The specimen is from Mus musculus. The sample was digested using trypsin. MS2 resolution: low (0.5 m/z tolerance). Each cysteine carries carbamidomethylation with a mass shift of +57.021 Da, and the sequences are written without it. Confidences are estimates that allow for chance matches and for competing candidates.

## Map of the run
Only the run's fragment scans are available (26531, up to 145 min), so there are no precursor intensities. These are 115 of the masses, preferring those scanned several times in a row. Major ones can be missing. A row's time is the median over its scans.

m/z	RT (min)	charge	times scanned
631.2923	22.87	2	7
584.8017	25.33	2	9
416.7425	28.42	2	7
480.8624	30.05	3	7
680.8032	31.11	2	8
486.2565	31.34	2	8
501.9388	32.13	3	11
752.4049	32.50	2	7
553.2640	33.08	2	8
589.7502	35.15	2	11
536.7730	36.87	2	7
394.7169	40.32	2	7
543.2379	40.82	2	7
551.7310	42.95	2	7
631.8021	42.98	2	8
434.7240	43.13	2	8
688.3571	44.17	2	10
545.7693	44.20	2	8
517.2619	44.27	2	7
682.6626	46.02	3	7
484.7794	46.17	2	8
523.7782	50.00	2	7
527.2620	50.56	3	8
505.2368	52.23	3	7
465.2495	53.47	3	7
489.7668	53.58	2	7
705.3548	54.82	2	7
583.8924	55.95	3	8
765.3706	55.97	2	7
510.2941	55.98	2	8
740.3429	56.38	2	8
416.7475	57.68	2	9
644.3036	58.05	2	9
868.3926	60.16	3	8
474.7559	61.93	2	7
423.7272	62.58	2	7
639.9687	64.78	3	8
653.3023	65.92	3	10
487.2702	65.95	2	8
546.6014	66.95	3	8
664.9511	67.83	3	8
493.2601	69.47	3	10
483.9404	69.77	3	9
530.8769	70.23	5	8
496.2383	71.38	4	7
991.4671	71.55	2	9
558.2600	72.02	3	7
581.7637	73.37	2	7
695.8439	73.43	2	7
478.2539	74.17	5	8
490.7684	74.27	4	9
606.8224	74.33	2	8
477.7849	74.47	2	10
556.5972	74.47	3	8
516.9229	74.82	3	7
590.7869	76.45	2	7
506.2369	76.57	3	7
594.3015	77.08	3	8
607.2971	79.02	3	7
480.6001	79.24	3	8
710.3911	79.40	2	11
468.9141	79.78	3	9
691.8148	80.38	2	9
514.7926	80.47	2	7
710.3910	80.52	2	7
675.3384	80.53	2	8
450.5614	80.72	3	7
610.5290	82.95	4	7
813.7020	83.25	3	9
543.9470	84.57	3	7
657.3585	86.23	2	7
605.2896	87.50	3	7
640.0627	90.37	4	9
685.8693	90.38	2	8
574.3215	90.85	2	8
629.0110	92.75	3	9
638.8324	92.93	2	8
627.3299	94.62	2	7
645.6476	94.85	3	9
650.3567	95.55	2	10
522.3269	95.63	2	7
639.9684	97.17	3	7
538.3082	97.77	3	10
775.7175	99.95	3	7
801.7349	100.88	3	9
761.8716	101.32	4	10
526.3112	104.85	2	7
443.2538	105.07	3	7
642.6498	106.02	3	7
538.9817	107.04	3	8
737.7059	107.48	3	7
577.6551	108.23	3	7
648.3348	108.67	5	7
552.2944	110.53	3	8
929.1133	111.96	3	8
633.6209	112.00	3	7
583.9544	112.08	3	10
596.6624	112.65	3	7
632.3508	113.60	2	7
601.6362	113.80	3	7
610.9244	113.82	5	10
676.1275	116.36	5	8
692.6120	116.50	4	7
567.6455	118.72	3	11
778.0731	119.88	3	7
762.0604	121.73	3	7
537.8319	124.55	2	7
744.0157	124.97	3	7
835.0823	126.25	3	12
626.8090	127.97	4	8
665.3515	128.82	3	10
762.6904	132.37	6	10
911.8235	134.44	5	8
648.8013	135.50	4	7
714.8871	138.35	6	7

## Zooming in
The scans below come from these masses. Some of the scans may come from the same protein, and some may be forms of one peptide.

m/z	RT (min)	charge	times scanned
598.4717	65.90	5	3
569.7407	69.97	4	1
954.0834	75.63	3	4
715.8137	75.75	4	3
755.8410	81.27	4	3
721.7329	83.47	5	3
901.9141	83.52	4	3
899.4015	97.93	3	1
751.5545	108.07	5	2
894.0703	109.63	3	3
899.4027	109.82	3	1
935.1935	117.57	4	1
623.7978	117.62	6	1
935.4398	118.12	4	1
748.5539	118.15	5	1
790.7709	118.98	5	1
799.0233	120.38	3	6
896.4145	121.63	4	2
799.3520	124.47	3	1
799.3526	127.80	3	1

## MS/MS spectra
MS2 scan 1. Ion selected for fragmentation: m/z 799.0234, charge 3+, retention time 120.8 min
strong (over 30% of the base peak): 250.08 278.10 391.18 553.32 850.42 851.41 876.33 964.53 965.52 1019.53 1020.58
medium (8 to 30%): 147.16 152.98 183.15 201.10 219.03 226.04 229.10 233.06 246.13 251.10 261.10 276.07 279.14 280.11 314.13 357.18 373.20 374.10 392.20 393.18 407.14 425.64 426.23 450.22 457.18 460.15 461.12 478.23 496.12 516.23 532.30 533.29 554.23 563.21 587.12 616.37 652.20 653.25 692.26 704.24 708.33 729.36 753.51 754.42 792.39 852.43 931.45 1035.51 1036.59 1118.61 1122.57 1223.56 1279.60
Top candidate: NYLSMVGSCCTSANPTVCFVK
Confidence: near certain, 99%
Source protein: Vitamin D-binding protein (Gc, P21614)
Labelled peaks:
y1	147.16
y2	246.13
y4	553.32
y5	652.20
y6	753.51
y7	850.42
y8	964.53
y9	1035.51
y10	1122.57
y11	1223.56
y12++	692.26
b2	278.10
b3	391.18
b4	478.23
b6	708.33
y2-NH3	229.10
b2-NH3	261.10
b3-H2O	373.20
b4-H2O	460.15
a2	250.08
a4	450.22
b3 isotope	392.20
y4 isotope	554.23
y7 isotope	851.41
y9 isotope	1036.59

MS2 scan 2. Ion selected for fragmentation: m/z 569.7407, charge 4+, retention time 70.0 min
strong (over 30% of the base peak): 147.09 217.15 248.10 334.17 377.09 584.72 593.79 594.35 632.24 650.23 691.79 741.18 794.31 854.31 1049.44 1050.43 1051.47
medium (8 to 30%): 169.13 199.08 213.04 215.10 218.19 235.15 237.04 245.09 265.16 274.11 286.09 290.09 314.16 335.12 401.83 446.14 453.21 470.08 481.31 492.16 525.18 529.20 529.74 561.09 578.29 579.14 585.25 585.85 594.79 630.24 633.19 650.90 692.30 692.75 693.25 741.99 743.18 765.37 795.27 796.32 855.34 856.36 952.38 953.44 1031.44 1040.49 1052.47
Top candidate: SCESDAPFPVHPGTPECCTK
Confidence: near certain, 99%
Source protein: Vitamin D-binding protein (Gc, P21614)
Labelled peaks:
y1	147.09
y6	794.31
y8	952.38
y9	1049.44
y9++	525.18
y10++	593.79
y12++	692.30
y13++	765.37
b3	377.09
b5	579.14
b6	650.23
y9-H2O	1031.44
b4-H2O	446.14
b6-H2O	632.24
b2 or y2	248.10
b6-H2O isotope	633.19
y6 isotope	795.27
y8 isotope	953.44
y9 isotope	1050.43

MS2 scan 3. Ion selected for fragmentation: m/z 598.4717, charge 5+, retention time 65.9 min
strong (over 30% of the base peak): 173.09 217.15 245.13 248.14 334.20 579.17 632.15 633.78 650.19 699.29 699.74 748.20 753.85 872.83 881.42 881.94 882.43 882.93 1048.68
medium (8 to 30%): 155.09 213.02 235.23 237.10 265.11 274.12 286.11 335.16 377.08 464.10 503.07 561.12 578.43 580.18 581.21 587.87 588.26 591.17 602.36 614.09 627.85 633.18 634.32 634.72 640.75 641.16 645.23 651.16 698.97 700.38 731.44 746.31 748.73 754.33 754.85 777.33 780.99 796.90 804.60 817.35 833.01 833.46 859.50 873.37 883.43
Against scan 2, the neutral mass is about 712.39 Da heavier. The peaks in common include scan 2's b3, b5 and b6. Moved by the same mass, divided by the ion's charge: that scan's y1 to 859.50 (y7 here), y9++ to 881.42 (y15++ here).
Top candidate: SCESDAPFPVHPGTPECCTKEGLERK
Confidence: near certain, 99%
Source protein: Vitamin D-binding protein (Gc, P21614)
Labelled peaks:
y5	602.36
y6	731.44
y7	859.50
y13++	804.60
y14++	833.01
y15++	881.42
y15+++	588.26
y16+++	633.78
y18+++	699.29
y19+++	748.20
b2	248.14
b3	377.08
b4	464.10
b5	579.17
b6	650.19
b5-H2O	561.12
b6-H2O	632.15
b5 isotope	580.18
b6-H2O isotope	633.18
b6 isotope	651.16

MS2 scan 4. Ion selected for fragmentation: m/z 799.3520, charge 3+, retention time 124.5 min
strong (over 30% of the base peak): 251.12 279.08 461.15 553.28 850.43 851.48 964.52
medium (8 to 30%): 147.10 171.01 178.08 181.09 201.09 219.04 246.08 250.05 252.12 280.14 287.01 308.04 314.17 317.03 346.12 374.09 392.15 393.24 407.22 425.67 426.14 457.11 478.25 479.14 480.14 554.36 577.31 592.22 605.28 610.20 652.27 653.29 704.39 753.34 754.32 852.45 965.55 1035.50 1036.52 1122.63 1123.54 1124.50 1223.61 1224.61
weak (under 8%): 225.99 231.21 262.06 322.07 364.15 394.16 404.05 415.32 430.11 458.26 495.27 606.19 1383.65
Compared with scan 1, this peptide measures about 0.99 Da heavier. Recurring here: that scan's y4, y5, y6, y7, y8, y9, y10 and y11.
Top candidate: N[+0.9840]YLSMVGSCCTSANPTVCFVK
Confidence: very likely, 95%
Source protein: Vitamin D-binding protein (Gc, P21614)
Labelled peaks:
y1	147.10
y2	246.08
y3	393.24
y4	553.28
y5	652.27
y6	753.34
y7	850.43
y7++	425.67
y8	964.52
y9	1035.50
y10	1122.63
y11	1223.61
y12	1383.65
b2	279.08
b3	392.15
b4	479.14
b5	610.20
b2-NH3	262.06
b3-H2O	374.09
b4-H2O	461.15
b5-H2O	592.22
a2	251.12
a3	364.15
y4 isotope	554.36
y7 isotope	851.48
y8 isotope	965.55
y9 isotope	1036.52
y10 isotope	1123.54
y11 isotope	1224.61

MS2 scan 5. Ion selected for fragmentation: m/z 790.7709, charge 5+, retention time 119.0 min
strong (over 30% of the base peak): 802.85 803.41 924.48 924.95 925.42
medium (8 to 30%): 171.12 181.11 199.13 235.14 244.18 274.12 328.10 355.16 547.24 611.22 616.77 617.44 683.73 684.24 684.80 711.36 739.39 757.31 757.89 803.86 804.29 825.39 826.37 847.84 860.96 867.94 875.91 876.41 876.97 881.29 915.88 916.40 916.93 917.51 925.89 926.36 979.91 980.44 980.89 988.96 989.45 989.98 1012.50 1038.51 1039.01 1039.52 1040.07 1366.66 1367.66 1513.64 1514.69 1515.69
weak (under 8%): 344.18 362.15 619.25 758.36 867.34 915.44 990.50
Top candidate: LCMAALSHQPQEFPTYVEPTNDEICEAFRRDPK
Confidence: very likely, 90%
Source protein: Vitamin D-binding protein (Gc, P21614)
Labelled peaks:
y2	244.18
y13++	825.39
y14++	875.91
y15++	924.48
y16++	988.96
y17++	1038.51
b2	274.12
b5	547.24
b9	1012.50
b11++	619.25
b12	1366.66
b12++	683.73
b13	1513.64
b13++	757.31
y15-H2O++	915.44
b12 isotope	1367.66
b13 isotope	1514.69

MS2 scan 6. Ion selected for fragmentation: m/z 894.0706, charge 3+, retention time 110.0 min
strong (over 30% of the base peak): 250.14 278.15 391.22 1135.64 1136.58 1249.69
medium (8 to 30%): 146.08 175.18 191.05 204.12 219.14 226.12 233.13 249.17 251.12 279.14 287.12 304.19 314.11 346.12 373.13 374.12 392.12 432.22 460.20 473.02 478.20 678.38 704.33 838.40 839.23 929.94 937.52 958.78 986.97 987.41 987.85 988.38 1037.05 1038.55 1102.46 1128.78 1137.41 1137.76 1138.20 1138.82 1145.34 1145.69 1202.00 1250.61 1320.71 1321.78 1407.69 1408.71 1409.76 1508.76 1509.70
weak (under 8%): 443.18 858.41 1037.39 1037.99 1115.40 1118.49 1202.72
Relative to scan 1, the neutral mass is about 285.14 Da heavier. Shared peaks include scan 1's b2, b3 and b4. Moved by the same mass: that scan's y1 to 432.22 (y3 here), y4 to 838.40 (y6 here), y5 to 937.52 (y7 here), y6 to 1038.55 (y8 here), y7 to 1135.64 (y9 here).
Top candidate: NYLSMVGSCCTSANPTVCFVKER
Confidence: near certain, 99%
Source protein: Vitamin D-binding protein (Gc, P21614)
Labelled peaks:
y1	175.18
y2	304.19
y3	432.22
y5	678.38
y6	838.40
y7	937.52
y8	1038.55
y9	1135.64
y10	1249.69
y11	1320.71
y12	1407.69
y12++	704.33
y13	1508.76
y16++	958.78
y17++	987.41
y19++	1102.46
y20++	1145.69
y21++	1202.00
b2	278.15
b3	391.22
b4	478.20
y2-NH3	287.12
y9-NH3	1118.49
b3-H2O	373.13
b4-H2O	460.20
a2	250.14
b3 isotope	392.12
y6 isotope	839.23
y9 isotope	1136.58
y10 isotope	1250.61
y11 isotope	1321.78
y12 isotope	1408.71
y13 isotope	1509.70

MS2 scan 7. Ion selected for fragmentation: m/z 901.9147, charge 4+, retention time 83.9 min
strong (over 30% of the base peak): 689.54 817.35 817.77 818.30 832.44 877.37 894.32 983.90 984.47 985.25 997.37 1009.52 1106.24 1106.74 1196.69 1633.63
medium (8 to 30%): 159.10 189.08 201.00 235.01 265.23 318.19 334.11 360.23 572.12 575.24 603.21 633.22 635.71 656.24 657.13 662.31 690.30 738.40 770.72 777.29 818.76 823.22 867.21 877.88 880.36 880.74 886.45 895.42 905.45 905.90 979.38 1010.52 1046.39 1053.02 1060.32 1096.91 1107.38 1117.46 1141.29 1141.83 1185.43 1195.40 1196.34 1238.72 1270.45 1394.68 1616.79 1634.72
Top candidate: TSELSVKSCESDAPFPVHPGTPECCTKEGLER
Confidence: very likely, 90%
Source protein: Vitamin D-binding protein (Gc, P21614)
Labelled peaks:
y5	603.21
y14	1633.63
y14++	817.35
y17++	983.90
y19++	1106.24
y20++	1141.83
b2	189.08
b3	318.19
b12++	662.31
b13	1394.68
y14-NH3	1616.79
y7 or b8	832.44
y29+++ or y19-H2O++	1096.91
y14 isotope	1634.72

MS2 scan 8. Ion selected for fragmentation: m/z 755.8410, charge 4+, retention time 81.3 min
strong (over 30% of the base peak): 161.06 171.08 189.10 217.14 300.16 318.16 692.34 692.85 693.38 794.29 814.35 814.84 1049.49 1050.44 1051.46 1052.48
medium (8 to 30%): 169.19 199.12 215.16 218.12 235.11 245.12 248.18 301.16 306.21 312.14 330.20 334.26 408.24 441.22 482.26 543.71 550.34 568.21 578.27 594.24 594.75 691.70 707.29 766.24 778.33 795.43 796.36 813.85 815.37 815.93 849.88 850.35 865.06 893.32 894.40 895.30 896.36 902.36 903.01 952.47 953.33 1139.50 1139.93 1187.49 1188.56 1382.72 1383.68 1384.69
Against scan 7, the neutral mass is about 584.29 Da lighter. The peaks in common include that scan's b2 and b3. Shifted by that mass, divided by the ion's charge: that scan's y14 to 1049.49 (y9 here), y19++ to 814.35 (y14++ here), y20++ to 849.88 (y15++ here).
Top candidate: TSELSVKSCESDAPFPVHPGTPECCTK
Confidence: near certain, 99%
Source protein: Vitamin D-binding protein (Gc, P21614)
Labelled peaks:
y2	248.18
y3	408.24
y4	568.21
y6	794.29
y7	895.30
y8	952.47
y9	1049.49
y12	1382.72
y14++	814.35
y15++	849.88
b2	189.10
b3	318.16
b2-H2O	171.08
b3-H2O	300.16
a2	161.06
y6 isotope	795.43

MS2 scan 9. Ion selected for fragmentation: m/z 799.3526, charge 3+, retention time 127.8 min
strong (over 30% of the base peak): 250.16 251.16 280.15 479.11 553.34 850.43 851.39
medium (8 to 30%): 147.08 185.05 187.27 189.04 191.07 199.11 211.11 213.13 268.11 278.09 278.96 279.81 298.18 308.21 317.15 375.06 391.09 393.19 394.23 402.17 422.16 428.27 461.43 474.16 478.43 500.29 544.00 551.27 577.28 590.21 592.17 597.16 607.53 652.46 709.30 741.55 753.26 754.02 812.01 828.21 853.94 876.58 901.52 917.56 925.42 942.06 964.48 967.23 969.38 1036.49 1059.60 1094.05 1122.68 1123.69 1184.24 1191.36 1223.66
The same precursor as scan 4, but 3 min later. The peaks in common include that scan's y3, y4, y5, y6, y7, y8, y10 and y11.
Top candidate: N[+0.9840]YLSMVGSCCTSANPTVCFVK
Confidence: toss-up, 60%
Could also be: something else - toss-up, 40%
Source protein: Vitamin D-binding protein (Gc, P21614), if the peptide is right
Labelled peaks:
y1	147.08
y3	393.19
y4	553.34
y5	652.46
y6	753.26
y7	850.43
y8	964.48
y10	1122.68
y11	1223.66
y19++	1059.60
b4	479.11
b6	709.30
b5-H2O	592.17
a2	251.16
y7 isotope	851.39

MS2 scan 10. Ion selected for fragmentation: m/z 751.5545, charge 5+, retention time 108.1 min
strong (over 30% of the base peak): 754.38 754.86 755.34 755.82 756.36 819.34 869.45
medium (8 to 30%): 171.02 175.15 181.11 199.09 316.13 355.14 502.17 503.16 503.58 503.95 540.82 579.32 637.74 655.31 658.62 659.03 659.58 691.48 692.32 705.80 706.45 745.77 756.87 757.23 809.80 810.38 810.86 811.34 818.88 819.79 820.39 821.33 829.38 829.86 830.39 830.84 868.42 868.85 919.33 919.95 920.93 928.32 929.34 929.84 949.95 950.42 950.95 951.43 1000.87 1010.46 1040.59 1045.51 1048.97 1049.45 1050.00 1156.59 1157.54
Top candidate: KLCM[+15.9949]AALSHQPQEFPTYVEPTNDEICEAFRR
Confidence: near certain, 98%
Source protein: Vitamin D-binding protein (Gc, P21614)
Labelled peaks:
y1	175.15
y8++	540.82
y10++	655.31
y12++	754.38
y13++	819.34
y15++	950.42
y17++	1048.97
b10	1156.59
b14++	829.38
b16++	928.32
b12++ or b6	691.48
b9-H2O or b17++	1010.46
b10 isotope	1157.54

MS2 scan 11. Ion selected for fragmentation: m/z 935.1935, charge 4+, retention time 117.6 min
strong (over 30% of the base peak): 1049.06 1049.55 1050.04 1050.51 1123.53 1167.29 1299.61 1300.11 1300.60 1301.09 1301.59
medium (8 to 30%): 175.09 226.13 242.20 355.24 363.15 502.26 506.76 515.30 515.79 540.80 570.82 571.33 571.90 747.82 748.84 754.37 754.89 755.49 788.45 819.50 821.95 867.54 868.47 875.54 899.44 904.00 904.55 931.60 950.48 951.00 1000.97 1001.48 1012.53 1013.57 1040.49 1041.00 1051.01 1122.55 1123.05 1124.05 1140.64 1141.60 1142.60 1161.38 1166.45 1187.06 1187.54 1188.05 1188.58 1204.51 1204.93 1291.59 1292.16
Compared with scan 10, the neutral mass is about 15.99 Da lighter. Shared peaks include that scan's y1, y8++, y12++ and y17++. Shifted by that mass: that scan's b10 to 1140.64.
Top candidate: KLCMAALSHQPQEFPTYVEPTNDEICEAFRR
Confidence: very likely, 90%
Source protein: Vitamin D-binding protein (Gc, P21614)
Labelled peaks:
y1	175.09
y8++	540.80
y12++	754.37
y17++	1049.06
y19++	1187.54
y21++	1299.61
y29+++	1166.45
b2	242.20
b7	788.45
b8	875.54
b9	1012.53
b9++	506.76
b10	1140.64
b10++	570.82
b13++	747.82
y10-H2O	1291.59
b4-H2O	515.30
b10-NH3	1123.53
y18++ or b10-H2O	1122.55
b9 isotope	1013.57
b10 isotope	1141.60

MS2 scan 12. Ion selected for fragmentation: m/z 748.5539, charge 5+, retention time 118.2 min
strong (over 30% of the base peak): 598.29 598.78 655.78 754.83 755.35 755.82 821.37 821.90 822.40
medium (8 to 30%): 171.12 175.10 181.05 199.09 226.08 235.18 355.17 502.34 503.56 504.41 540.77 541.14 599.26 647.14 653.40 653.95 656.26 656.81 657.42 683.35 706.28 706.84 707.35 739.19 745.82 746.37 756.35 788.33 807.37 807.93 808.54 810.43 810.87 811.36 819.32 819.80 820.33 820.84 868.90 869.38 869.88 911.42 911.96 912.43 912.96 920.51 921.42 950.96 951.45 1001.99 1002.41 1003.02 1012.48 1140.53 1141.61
Compared with scan 11, the neutral mass is about 0.99 Da heavier. Shared peaks include that scan's b7, b9, b10, y1, y8++ and y12++.
Top candidate: KLCMAALSHQPQEFPTYVEPTN[+0.9840]DEICEAFRR
Confidence: near certain, 98%
Source protein: Vitamin D-binding protein (Gc, P21614)
Labelled peaks:
y1	175.10
y7	951.45
y8++	540.77
y9++	598.29
y10++	655.78
y12++	754.83
b7	788.33
b9	1012.48
b10	1140.53
b12++	683.35
b16++	920.51
b17++	1001.99
b14++ or y6-NH3	821.37
b10 isotope	1141.61

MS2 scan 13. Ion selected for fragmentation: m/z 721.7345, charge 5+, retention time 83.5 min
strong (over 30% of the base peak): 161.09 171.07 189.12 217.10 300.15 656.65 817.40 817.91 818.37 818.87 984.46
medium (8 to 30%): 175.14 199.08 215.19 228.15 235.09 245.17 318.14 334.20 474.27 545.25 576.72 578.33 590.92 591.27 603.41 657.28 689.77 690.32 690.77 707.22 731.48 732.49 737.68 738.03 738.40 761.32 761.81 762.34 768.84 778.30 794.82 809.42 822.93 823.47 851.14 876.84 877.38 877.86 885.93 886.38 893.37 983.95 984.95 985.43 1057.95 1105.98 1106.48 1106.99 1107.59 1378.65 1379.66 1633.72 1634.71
Same neutral mass as scan 7, in a different charge state and at about the same time. Shared peaks include scan 7's b2, b3, y5, y14, y14++ and y19++.
Top candidate: TSELSVKSCESDAPFPVHPGTPECCTKEGLER
Confidence: very likely, 90%
Source protein: Vitamin D-binding protein (Gc, P21614)
Labelled peaks:
y1	175.14
y4	474.27
y5	603.41
y6	731.48
y9++	576.72
y11	1378.65
y13++	768.84
y14	1633.72
y14++	817.40
y15++	885.93
y17++	984.46
y17+++	656.65
y19++	1106.48
b2	189.12
b3	318.14
b2-H2O	171.07
b3-H2O	300.15
a2	161.09
y11 isotope	1379.66
y14 isotope	1634.71

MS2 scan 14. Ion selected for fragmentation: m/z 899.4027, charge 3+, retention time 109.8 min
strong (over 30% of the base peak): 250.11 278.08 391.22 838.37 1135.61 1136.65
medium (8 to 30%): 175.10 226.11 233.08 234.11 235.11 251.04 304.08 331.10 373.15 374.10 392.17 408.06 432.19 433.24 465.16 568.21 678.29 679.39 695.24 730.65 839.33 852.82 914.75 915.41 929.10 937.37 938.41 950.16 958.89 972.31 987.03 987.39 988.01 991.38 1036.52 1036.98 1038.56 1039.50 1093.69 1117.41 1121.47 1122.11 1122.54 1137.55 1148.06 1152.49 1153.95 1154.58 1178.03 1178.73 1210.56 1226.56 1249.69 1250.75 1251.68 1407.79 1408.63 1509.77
Relative to scan 6, this peptide measures about 16.00 Da heavier. Recurring here: that scan's y6, y7, y8, y9, y10, y12, y16++ and y17++. Moved by the same mass, divided by the ion's charge: scan 6's y20++ to 1153.95.
Top candidate: NYLSM[+15.9949]VGSCCTSANPTVCFVKER
Confidence: near certain, 99%
Source protein: Vitamin D-binding protein (Gc, P21614)
Labelled peaks:
y1	175.10
y2	304.08
y3	432.19
y5	678.29
y6	838.37
y7	937.37
y8	1038.56
y9	1135.61
y10	1249.69
y12	1407.79
y15++	914.75
y16++	958.89
y17++	987.39
y18++	1036.52
y20++	1153.95
b2	278.08
b3	391.22
b3-H2O	373.15
b3-NH3	374.10
a2	250.11
b3 isotope	392.17
y3 isotope	433.24
y5 isotope	679.39
y6 isotope	839.33
y7 isotope	938.41
y9 isotope	1136.65
y10 isotope	1250.75
y12 isotope	1408.63

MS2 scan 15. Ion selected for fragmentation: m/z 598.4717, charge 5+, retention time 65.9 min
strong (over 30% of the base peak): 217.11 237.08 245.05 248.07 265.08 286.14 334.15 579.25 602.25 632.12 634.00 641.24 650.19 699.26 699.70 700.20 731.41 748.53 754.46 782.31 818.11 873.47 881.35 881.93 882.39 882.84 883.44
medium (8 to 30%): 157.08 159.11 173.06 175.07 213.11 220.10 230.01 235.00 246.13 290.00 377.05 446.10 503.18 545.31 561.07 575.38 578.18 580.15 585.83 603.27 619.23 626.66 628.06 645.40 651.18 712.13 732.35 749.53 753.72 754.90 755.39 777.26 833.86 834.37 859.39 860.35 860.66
Same precursor as scan 3 and at about the same time. The peaks in common include scan 3's b3, b5, b6, y5, y6, y7, y15++ and y18+++.
Top candidate: SCESDAPFPVHPGTPECCTKEGLERK
Confidence: near certain, 99%
Source protein: Vitamin D-binding protein (Gc, P21614)
Labelled peaks:
y4	545.31
y5	602.25
y6	731.41
y7	859.39
y15++	881.35
y18+++	699.26
b2	248.07
b3	377.05
b5	579.25
b6	650.19
b4-H2O	446.10
a2	220.10
b5-H2O or y9++	561.07
b5 isotope	580.15
y5 isotope	603.27
b6 isotope	651.18

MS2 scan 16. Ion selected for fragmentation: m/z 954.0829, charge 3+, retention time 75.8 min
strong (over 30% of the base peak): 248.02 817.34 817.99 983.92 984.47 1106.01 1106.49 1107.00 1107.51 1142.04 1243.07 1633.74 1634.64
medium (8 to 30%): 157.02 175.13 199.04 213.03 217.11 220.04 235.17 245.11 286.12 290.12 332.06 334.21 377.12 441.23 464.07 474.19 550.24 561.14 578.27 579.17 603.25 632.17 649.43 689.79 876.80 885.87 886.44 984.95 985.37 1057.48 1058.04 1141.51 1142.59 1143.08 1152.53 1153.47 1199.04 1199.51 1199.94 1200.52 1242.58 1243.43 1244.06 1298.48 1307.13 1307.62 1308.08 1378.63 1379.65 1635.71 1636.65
Against scan 3, the neutral mass is about 128.10 Da lighter. Recurring here: that scan's b2, b3 and b4. Moved by the same mass, divided by the ion's charge: scan 3's y5 to 474.19 (y4 here), y6 to 603.25 (y5 here), y15++ to 817.34 (y14++ here).
Top candidate: SCESDAPFPVHPGTPECCTKEGLER
Confidence: near certain, 99%
Source protein: Vitamin D-binding protein (Gc, P21614)
Labelled peaks:
y1	175.13
y4	474.19
y5	603.25
y9	1152.53
y11	1378.63
y11++	689.79
y14	1633.74
y14++	817.34
y15++	885.87
y17++	983.92
y18++	1057.48
y19++	1106.49
y20++	1141.51
y21++	1199.04
y22++	1242.58
y23++	1307.13
b2	248.02
b3	377.12
b4	464.07
b5++	290.12
y1-H2O	157.02
y2-H2O	286.12
b5-H2O	561.14
b6-H2O	632.17
a2	220.04
y9 isotope	1153.47
y11 isotope	1379.65
y14 isotope	1634.64

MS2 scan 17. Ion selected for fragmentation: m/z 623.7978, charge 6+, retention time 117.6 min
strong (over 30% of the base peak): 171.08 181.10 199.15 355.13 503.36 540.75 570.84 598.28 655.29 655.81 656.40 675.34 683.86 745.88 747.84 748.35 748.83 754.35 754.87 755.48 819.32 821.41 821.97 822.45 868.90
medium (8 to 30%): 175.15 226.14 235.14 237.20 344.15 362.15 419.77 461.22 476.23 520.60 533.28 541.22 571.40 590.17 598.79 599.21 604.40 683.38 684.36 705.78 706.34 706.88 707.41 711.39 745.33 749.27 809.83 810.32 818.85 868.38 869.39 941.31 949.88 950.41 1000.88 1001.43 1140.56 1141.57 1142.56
The same neutral mass as scan 11, in a different charge state and at about the same time. The peaks in common include scan 11's b10, b10++, b13++, y1, y8++ and y12++.
Top candidate: KLCMAALSHQPQEFPTYVEPTNDEICEAFRR
Confidence: near certain, 99%
Source protein: Vitamin D-binding protein (Gc, P21614)
Labelled peaks:
y1	175.15
y6++	419.77
y7++	476.23
y8++	540.75
y9++	598.28
y10++	655.29
y11++	705.78
y12++	754.35
y13++	818.85
y14++	868.38
y15++	950.41
y16++	1000.88
b4	533.28
b5	604.40
b6	675.34
b10	1140.56
b10++	570.84
b12++	683.38
b13++	747.84
y3-NH3	461.22
b14++ or y6-NH3	821.41
b10 isotope	1141.57

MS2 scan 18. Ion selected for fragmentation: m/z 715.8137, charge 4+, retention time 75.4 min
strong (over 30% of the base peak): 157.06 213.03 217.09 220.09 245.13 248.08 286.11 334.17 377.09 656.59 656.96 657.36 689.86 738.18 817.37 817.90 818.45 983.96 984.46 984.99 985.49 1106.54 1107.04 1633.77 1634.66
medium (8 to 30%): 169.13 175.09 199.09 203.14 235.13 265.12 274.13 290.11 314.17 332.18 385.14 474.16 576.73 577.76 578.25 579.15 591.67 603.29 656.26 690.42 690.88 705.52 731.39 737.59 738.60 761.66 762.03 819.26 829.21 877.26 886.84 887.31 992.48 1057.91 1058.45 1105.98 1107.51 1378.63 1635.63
The same neutral mass as scan 16, in a different charge state and at about the same time. Shared peaks include that scan's y4, y5, y11, y11++, y14, y14++, y17++ and y18++.
Top candidate: SCESDAPFPVHPGTPECCTKEGLER
Confidence: near certain, 99%
Source protein: Vitamin D-binding protein (Gc, P21614)
Labelled peaks:
y1	175.09
y4	474.16
y5	603.29
y6	731.39
y8	992.48
y9++	576.73
y11	1378.63
y11++	689.86
y14	1633.77
y14++	817.37
y17++	983.96
y17+++	656.59
y18++	1057.91
y18+++	705.52
y19++	1105.98
y20+++	761.66
b2	248.08
b3	377.09
b5++	290.11
y1-H2O	157.06
a2	220.09
y14 isotope	1634.66

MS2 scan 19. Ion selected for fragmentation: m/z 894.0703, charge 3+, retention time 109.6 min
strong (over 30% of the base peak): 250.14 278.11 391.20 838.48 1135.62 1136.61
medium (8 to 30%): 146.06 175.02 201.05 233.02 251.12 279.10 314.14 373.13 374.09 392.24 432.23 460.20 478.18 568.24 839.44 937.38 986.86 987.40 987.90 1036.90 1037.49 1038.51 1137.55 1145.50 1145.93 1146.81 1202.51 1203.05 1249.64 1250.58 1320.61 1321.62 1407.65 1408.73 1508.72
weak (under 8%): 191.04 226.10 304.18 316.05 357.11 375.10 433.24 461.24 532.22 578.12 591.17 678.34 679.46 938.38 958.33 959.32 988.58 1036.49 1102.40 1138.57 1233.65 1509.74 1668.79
The same precursor as scan 6 and at about the same time. Recurring here: scan 6's y10, y11, y12, y13, y16++, y17++, y19++ and y20++.
Top candidate: NYLSMVGSCCTSANPTVCFVKER
Confidence: near certain, 99%
Source protein: Vitamin D-binding protein (Gc, P21614)
Labelled peaks:
y1	175.02
y2	304.18
y3	432.23
y5	678.34
y6	838.48
y7	937.38
y8	1038.51
y9	1135.62
y9++	568.24
y10	1249.64
y11	1320.61
y12	1407.65
y13	1508.72
y14	1668.79
y16++	958.33
y17++	987.40
y18++	1036.90
y19++	1102.40
y20++	1145.93
y21++	1202.51
b2	278.11
b3	391.20
b4	478.18
b3-H2O	373.13
b3-NH3	374.09
b4-H2O	460.20
b5-H2O	591.17
a2	250.14
b3-NH3 isotope	375.10
b3 isotope	392.24
y3 isotope	433.24
y6 isotope	839.44
y7 isotope	938.38
y9 isotope	1136.61
y12 isotope	1408.73
y13 isotope	1509.74

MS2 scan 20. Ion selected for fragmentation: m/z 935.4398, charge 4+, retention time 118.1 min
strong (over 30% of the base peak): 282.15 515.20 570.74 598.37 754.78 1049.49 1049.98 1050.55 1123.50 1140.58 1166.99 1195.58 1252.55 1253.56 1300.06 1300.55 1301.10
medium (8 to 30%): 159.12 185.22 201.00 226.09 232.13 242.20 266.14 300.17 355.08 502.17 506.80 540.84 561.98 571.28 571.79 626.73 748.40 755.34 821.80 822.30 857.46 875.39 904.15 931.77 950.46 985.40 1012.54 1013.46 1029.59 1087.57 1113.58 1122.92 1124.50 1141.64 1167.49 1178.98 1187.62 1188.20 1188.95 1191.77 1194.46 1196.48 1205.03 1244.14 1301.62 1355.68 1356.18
The same neutral mass as scan 12, in a different charge state and at about the same time. The peaks in common include scan 12's b9, b10, y8++, y9++ and y12++.
Top candidate: KLCMAALSHQPQEFPTYVEPTN[+0.9840]DEICEAFRR
Confidence: very likely, 90%
Source protein: Vitamin D-binding protein (Gc, P21614)
Labelled peaks:
y8++	540.84
y9	1195.58
y9++	598.37
y12++	754.78
y15++	950.46
y17++	1049.49
y18++	1123.50
y19++	1187.62
y21++	1300.55
y29+++	1166.99
b2	242.20
b8	875.39
b9	1012.54
b9++	506.80
b10	1140.58
b10++	570.74
b4-H2O	515.20
b8-H2O	857.46
b9 isotope	1013.46
b10 isotope	1141.64
y9 isotope	1196.48

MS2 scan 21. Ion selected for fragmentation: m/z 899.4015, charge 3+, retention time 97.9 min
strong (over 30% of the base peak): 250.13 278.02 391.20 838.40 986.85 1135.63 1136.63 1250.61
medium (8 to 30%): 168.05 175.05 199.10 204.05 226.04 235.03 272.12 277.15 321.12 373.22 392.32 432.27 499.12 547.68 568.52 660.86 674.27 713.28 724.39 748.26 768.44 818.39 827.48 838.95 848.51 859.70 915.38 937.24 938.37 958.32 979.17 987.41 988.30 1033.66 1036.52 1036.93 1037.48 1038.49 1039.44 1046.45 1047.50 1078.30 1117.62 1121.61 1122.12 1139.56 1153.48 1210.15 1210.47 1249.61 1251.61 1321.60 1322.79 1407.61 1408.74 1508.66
Same precursor as scan 14, but 12 min earlier. Shared peaks include scan 14's y3, y6, y7, y9, y10, y12, y18++ and y20++.
Top candidate: NYLSM[+15.9949]VGSCCTSANPTVCFVKER
Confidence: near certain, 99%
Source protein: Vitamin D-binding protein (Gc, P21614)
Labelled peaks:
y1	175.05
y3	432.27
y6	838.40
y7	937.24
y9	1135.63
y9++	568.52
y10	1249.61
y11++	660.86
y12	1407.61
y13	1508.66
y15++	915.38
y16++	958.32
y17++	986.85
y18++	1036.93
y20++	1153.48
y21++	1210.15
b2	278.02
b3	391.20
y9-H2O	1117.62
b3-H2O	373.22
a2	250.13
b6 or b13++	724.39
b3 isotope	392.32
y9 isotope	1136.63
y12 isotope	1408.74

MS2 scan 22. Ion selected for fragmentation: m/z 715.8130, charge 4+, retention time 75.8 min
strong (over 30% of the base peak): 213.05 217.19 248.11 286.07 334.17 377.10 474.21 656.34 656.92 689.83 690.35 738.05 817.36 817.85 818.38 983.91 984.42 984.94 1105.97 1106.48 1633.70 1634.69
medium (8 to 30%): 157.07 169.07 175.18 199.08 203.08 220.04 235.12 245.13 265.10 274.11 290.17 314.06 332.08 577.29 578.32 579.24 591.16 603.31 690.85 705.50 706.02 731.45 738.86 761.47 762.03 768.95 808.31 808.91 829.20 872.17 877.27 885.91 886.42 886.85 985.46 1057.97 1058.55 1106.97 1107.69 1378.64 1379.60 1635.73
Same precursor as scan 18 and at about the same time. The peaks in common include that scan's y14, y14++, y17++, y17+++, y18++, y18+++, y19++ and y20+++.
Top candidate: SCESDAPFPVHPGTPECCTKEGLER
Confidence: near certain, 99%
Source protein: Vitamin D-binding protein (Gc, P21614)
Labelled peaks:
y1	175.18
y4	474.21
y5	603.31
y6	731.45
y11	1378.64
y11++	689.83
y13++	768.95
y14	1633.70
y14++	817.36
y15++	885.91
y15+++	591.16
y17++	984.42
y17+++	656.34
y18++	1057.97
y18+++	705.50
y19++	1106.48
y19+++	738.05
y20+++	761.47
b2	248.11
b3	377.10
b5++	290.17
y1-H2O	157.07
y14-H2O++	808.31
a2	220.04
y11 isotope	1379.60
y14 isotope	1634.69

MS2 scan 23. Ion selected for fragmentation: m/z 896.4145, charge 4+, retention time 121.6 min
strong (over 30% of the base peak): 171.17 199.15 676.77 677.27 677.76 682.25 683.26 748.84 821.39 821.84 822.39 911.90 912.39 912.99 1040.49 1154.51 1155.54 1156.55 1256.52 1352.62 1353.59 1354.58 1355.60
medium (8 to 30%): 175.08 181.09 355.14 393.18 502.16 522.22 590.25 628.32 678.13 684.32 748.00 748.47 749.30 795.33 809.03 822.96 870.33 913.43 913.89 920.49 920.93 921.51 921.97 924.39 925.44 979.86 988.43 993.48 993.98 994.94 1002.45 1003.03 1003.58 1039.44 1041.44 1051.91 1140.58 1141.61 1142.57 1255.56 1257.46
Against scan 20, this peptide measures about 156.10 Da lighter. Shared peaks include that scan's b10. Moved by the same mass, divided by the ion's charge: scan 20's y9 to 1039.44 (y8 here), y12++ to 676.77 (y11++ here).
Top candidate: KLCMAALSHQPQEFPTYVEPTN[+0.9840]DEICEAFR
Confidence: very likely, 90%
Source protein: Vitamin D-binding protein (Gc, P21614)
Labelled peaks:
y1	175.08
y3	393.18
y4	522.22
y5	682.25
y6	795.33
y7	924.39
y8	1039.44
y9	1154.51
y10	1255.56
y10++	628.32
y11	1352.62
y11++	676.77
b10	1140.58
b12++	683.26
b13++	748.00
b14++	821.39
b15++	870.33
b16++	920.49
b17++	1002.45
b18++	1051.91
b10 isotope	1141.61
y9 isotope	1155.54

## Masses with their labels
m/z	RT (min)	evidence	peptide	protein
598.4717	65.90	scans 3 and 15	SCESDAPFPVHPGTPECCTKEGLERK	Gc
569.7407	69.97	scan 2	SCESDAPFPVHPGTPECCTK	Gc
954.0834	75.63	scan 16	SCESDAPFPVHPGTPECCTKEGLER	Gc
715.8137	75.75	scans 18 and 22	SCESDAPFPVHPGTPECCTKEGLER	Gc
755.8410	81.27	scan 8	TSELSVKSCESDAPFPVHPGTPECCTK	Gc
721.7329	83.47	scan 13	TSELSVKSCESDAPFPVHPGTPECCTKEGLER	Gc
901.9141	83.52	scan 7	TSELSVKSCESDAPFPVHPGTPECCTKEGLER	Gc
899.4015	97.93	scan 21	NYLSM[+15.9949]VGSCCTSANPTVCFVKER	Gc
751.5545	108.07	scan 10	KLCM[+15.9949]AALSHQPQEFPTYVEPTNDEICEAFRR	Gc
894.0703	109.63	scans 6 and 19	NYLSMVGSCCTSANPTVCFVKER	Gc
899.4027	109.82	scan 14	NYLSM[+15.9949]VGSCCTSANPTVCFVKER	Gc
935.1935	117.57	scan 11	KLCMAALSHQPQEFPTYVEPTNDEICEAFRR	Gc
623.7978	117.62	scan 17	KLCMAALSHQPQEFPTYVEPTNDEICEAFRR	Gc
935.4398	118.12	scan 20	KLCMAALSHQPQEFPTYVEPTN[+0.9840]DEICEAFRR	Gc
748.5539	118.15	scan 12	KLCMAALSHQPQEFPTYVEPTN[+0.9840]DEICEAFRR	Gc
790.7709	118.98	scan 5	LCMAALSHQPQEFPTYVEPTNDEICEAFRRDPK	Gc
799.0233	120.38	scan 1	NYLSMVGSCCTSANPTVCFVK	Gc
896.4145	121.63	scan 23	KLCMAALSHQPQEFPTYVEPTN[+0.9840]DEICEAFR	Gc
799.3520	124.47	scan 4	N[+0.9840]YLSMVGSCCTSANPTVCFVK	Gc
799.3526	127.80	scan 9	N[+0.9840]YLSMVGSCCTSANPTVCFVK (uncertain)	Gc, if the peptide is right

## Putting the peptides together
- Scans 1, 2, 3, 4, 5, 6, 7, 8, 10, 11, 12, 13, 14, 15, 16, 17, 18, 19, 20, 21, 22 and 23: 10 peptides of Vitamin D-binding protein (Gc, P21614). These scans cover residues 88-153 and 181-203 of its 476 residues. Scan 9 may belong here too.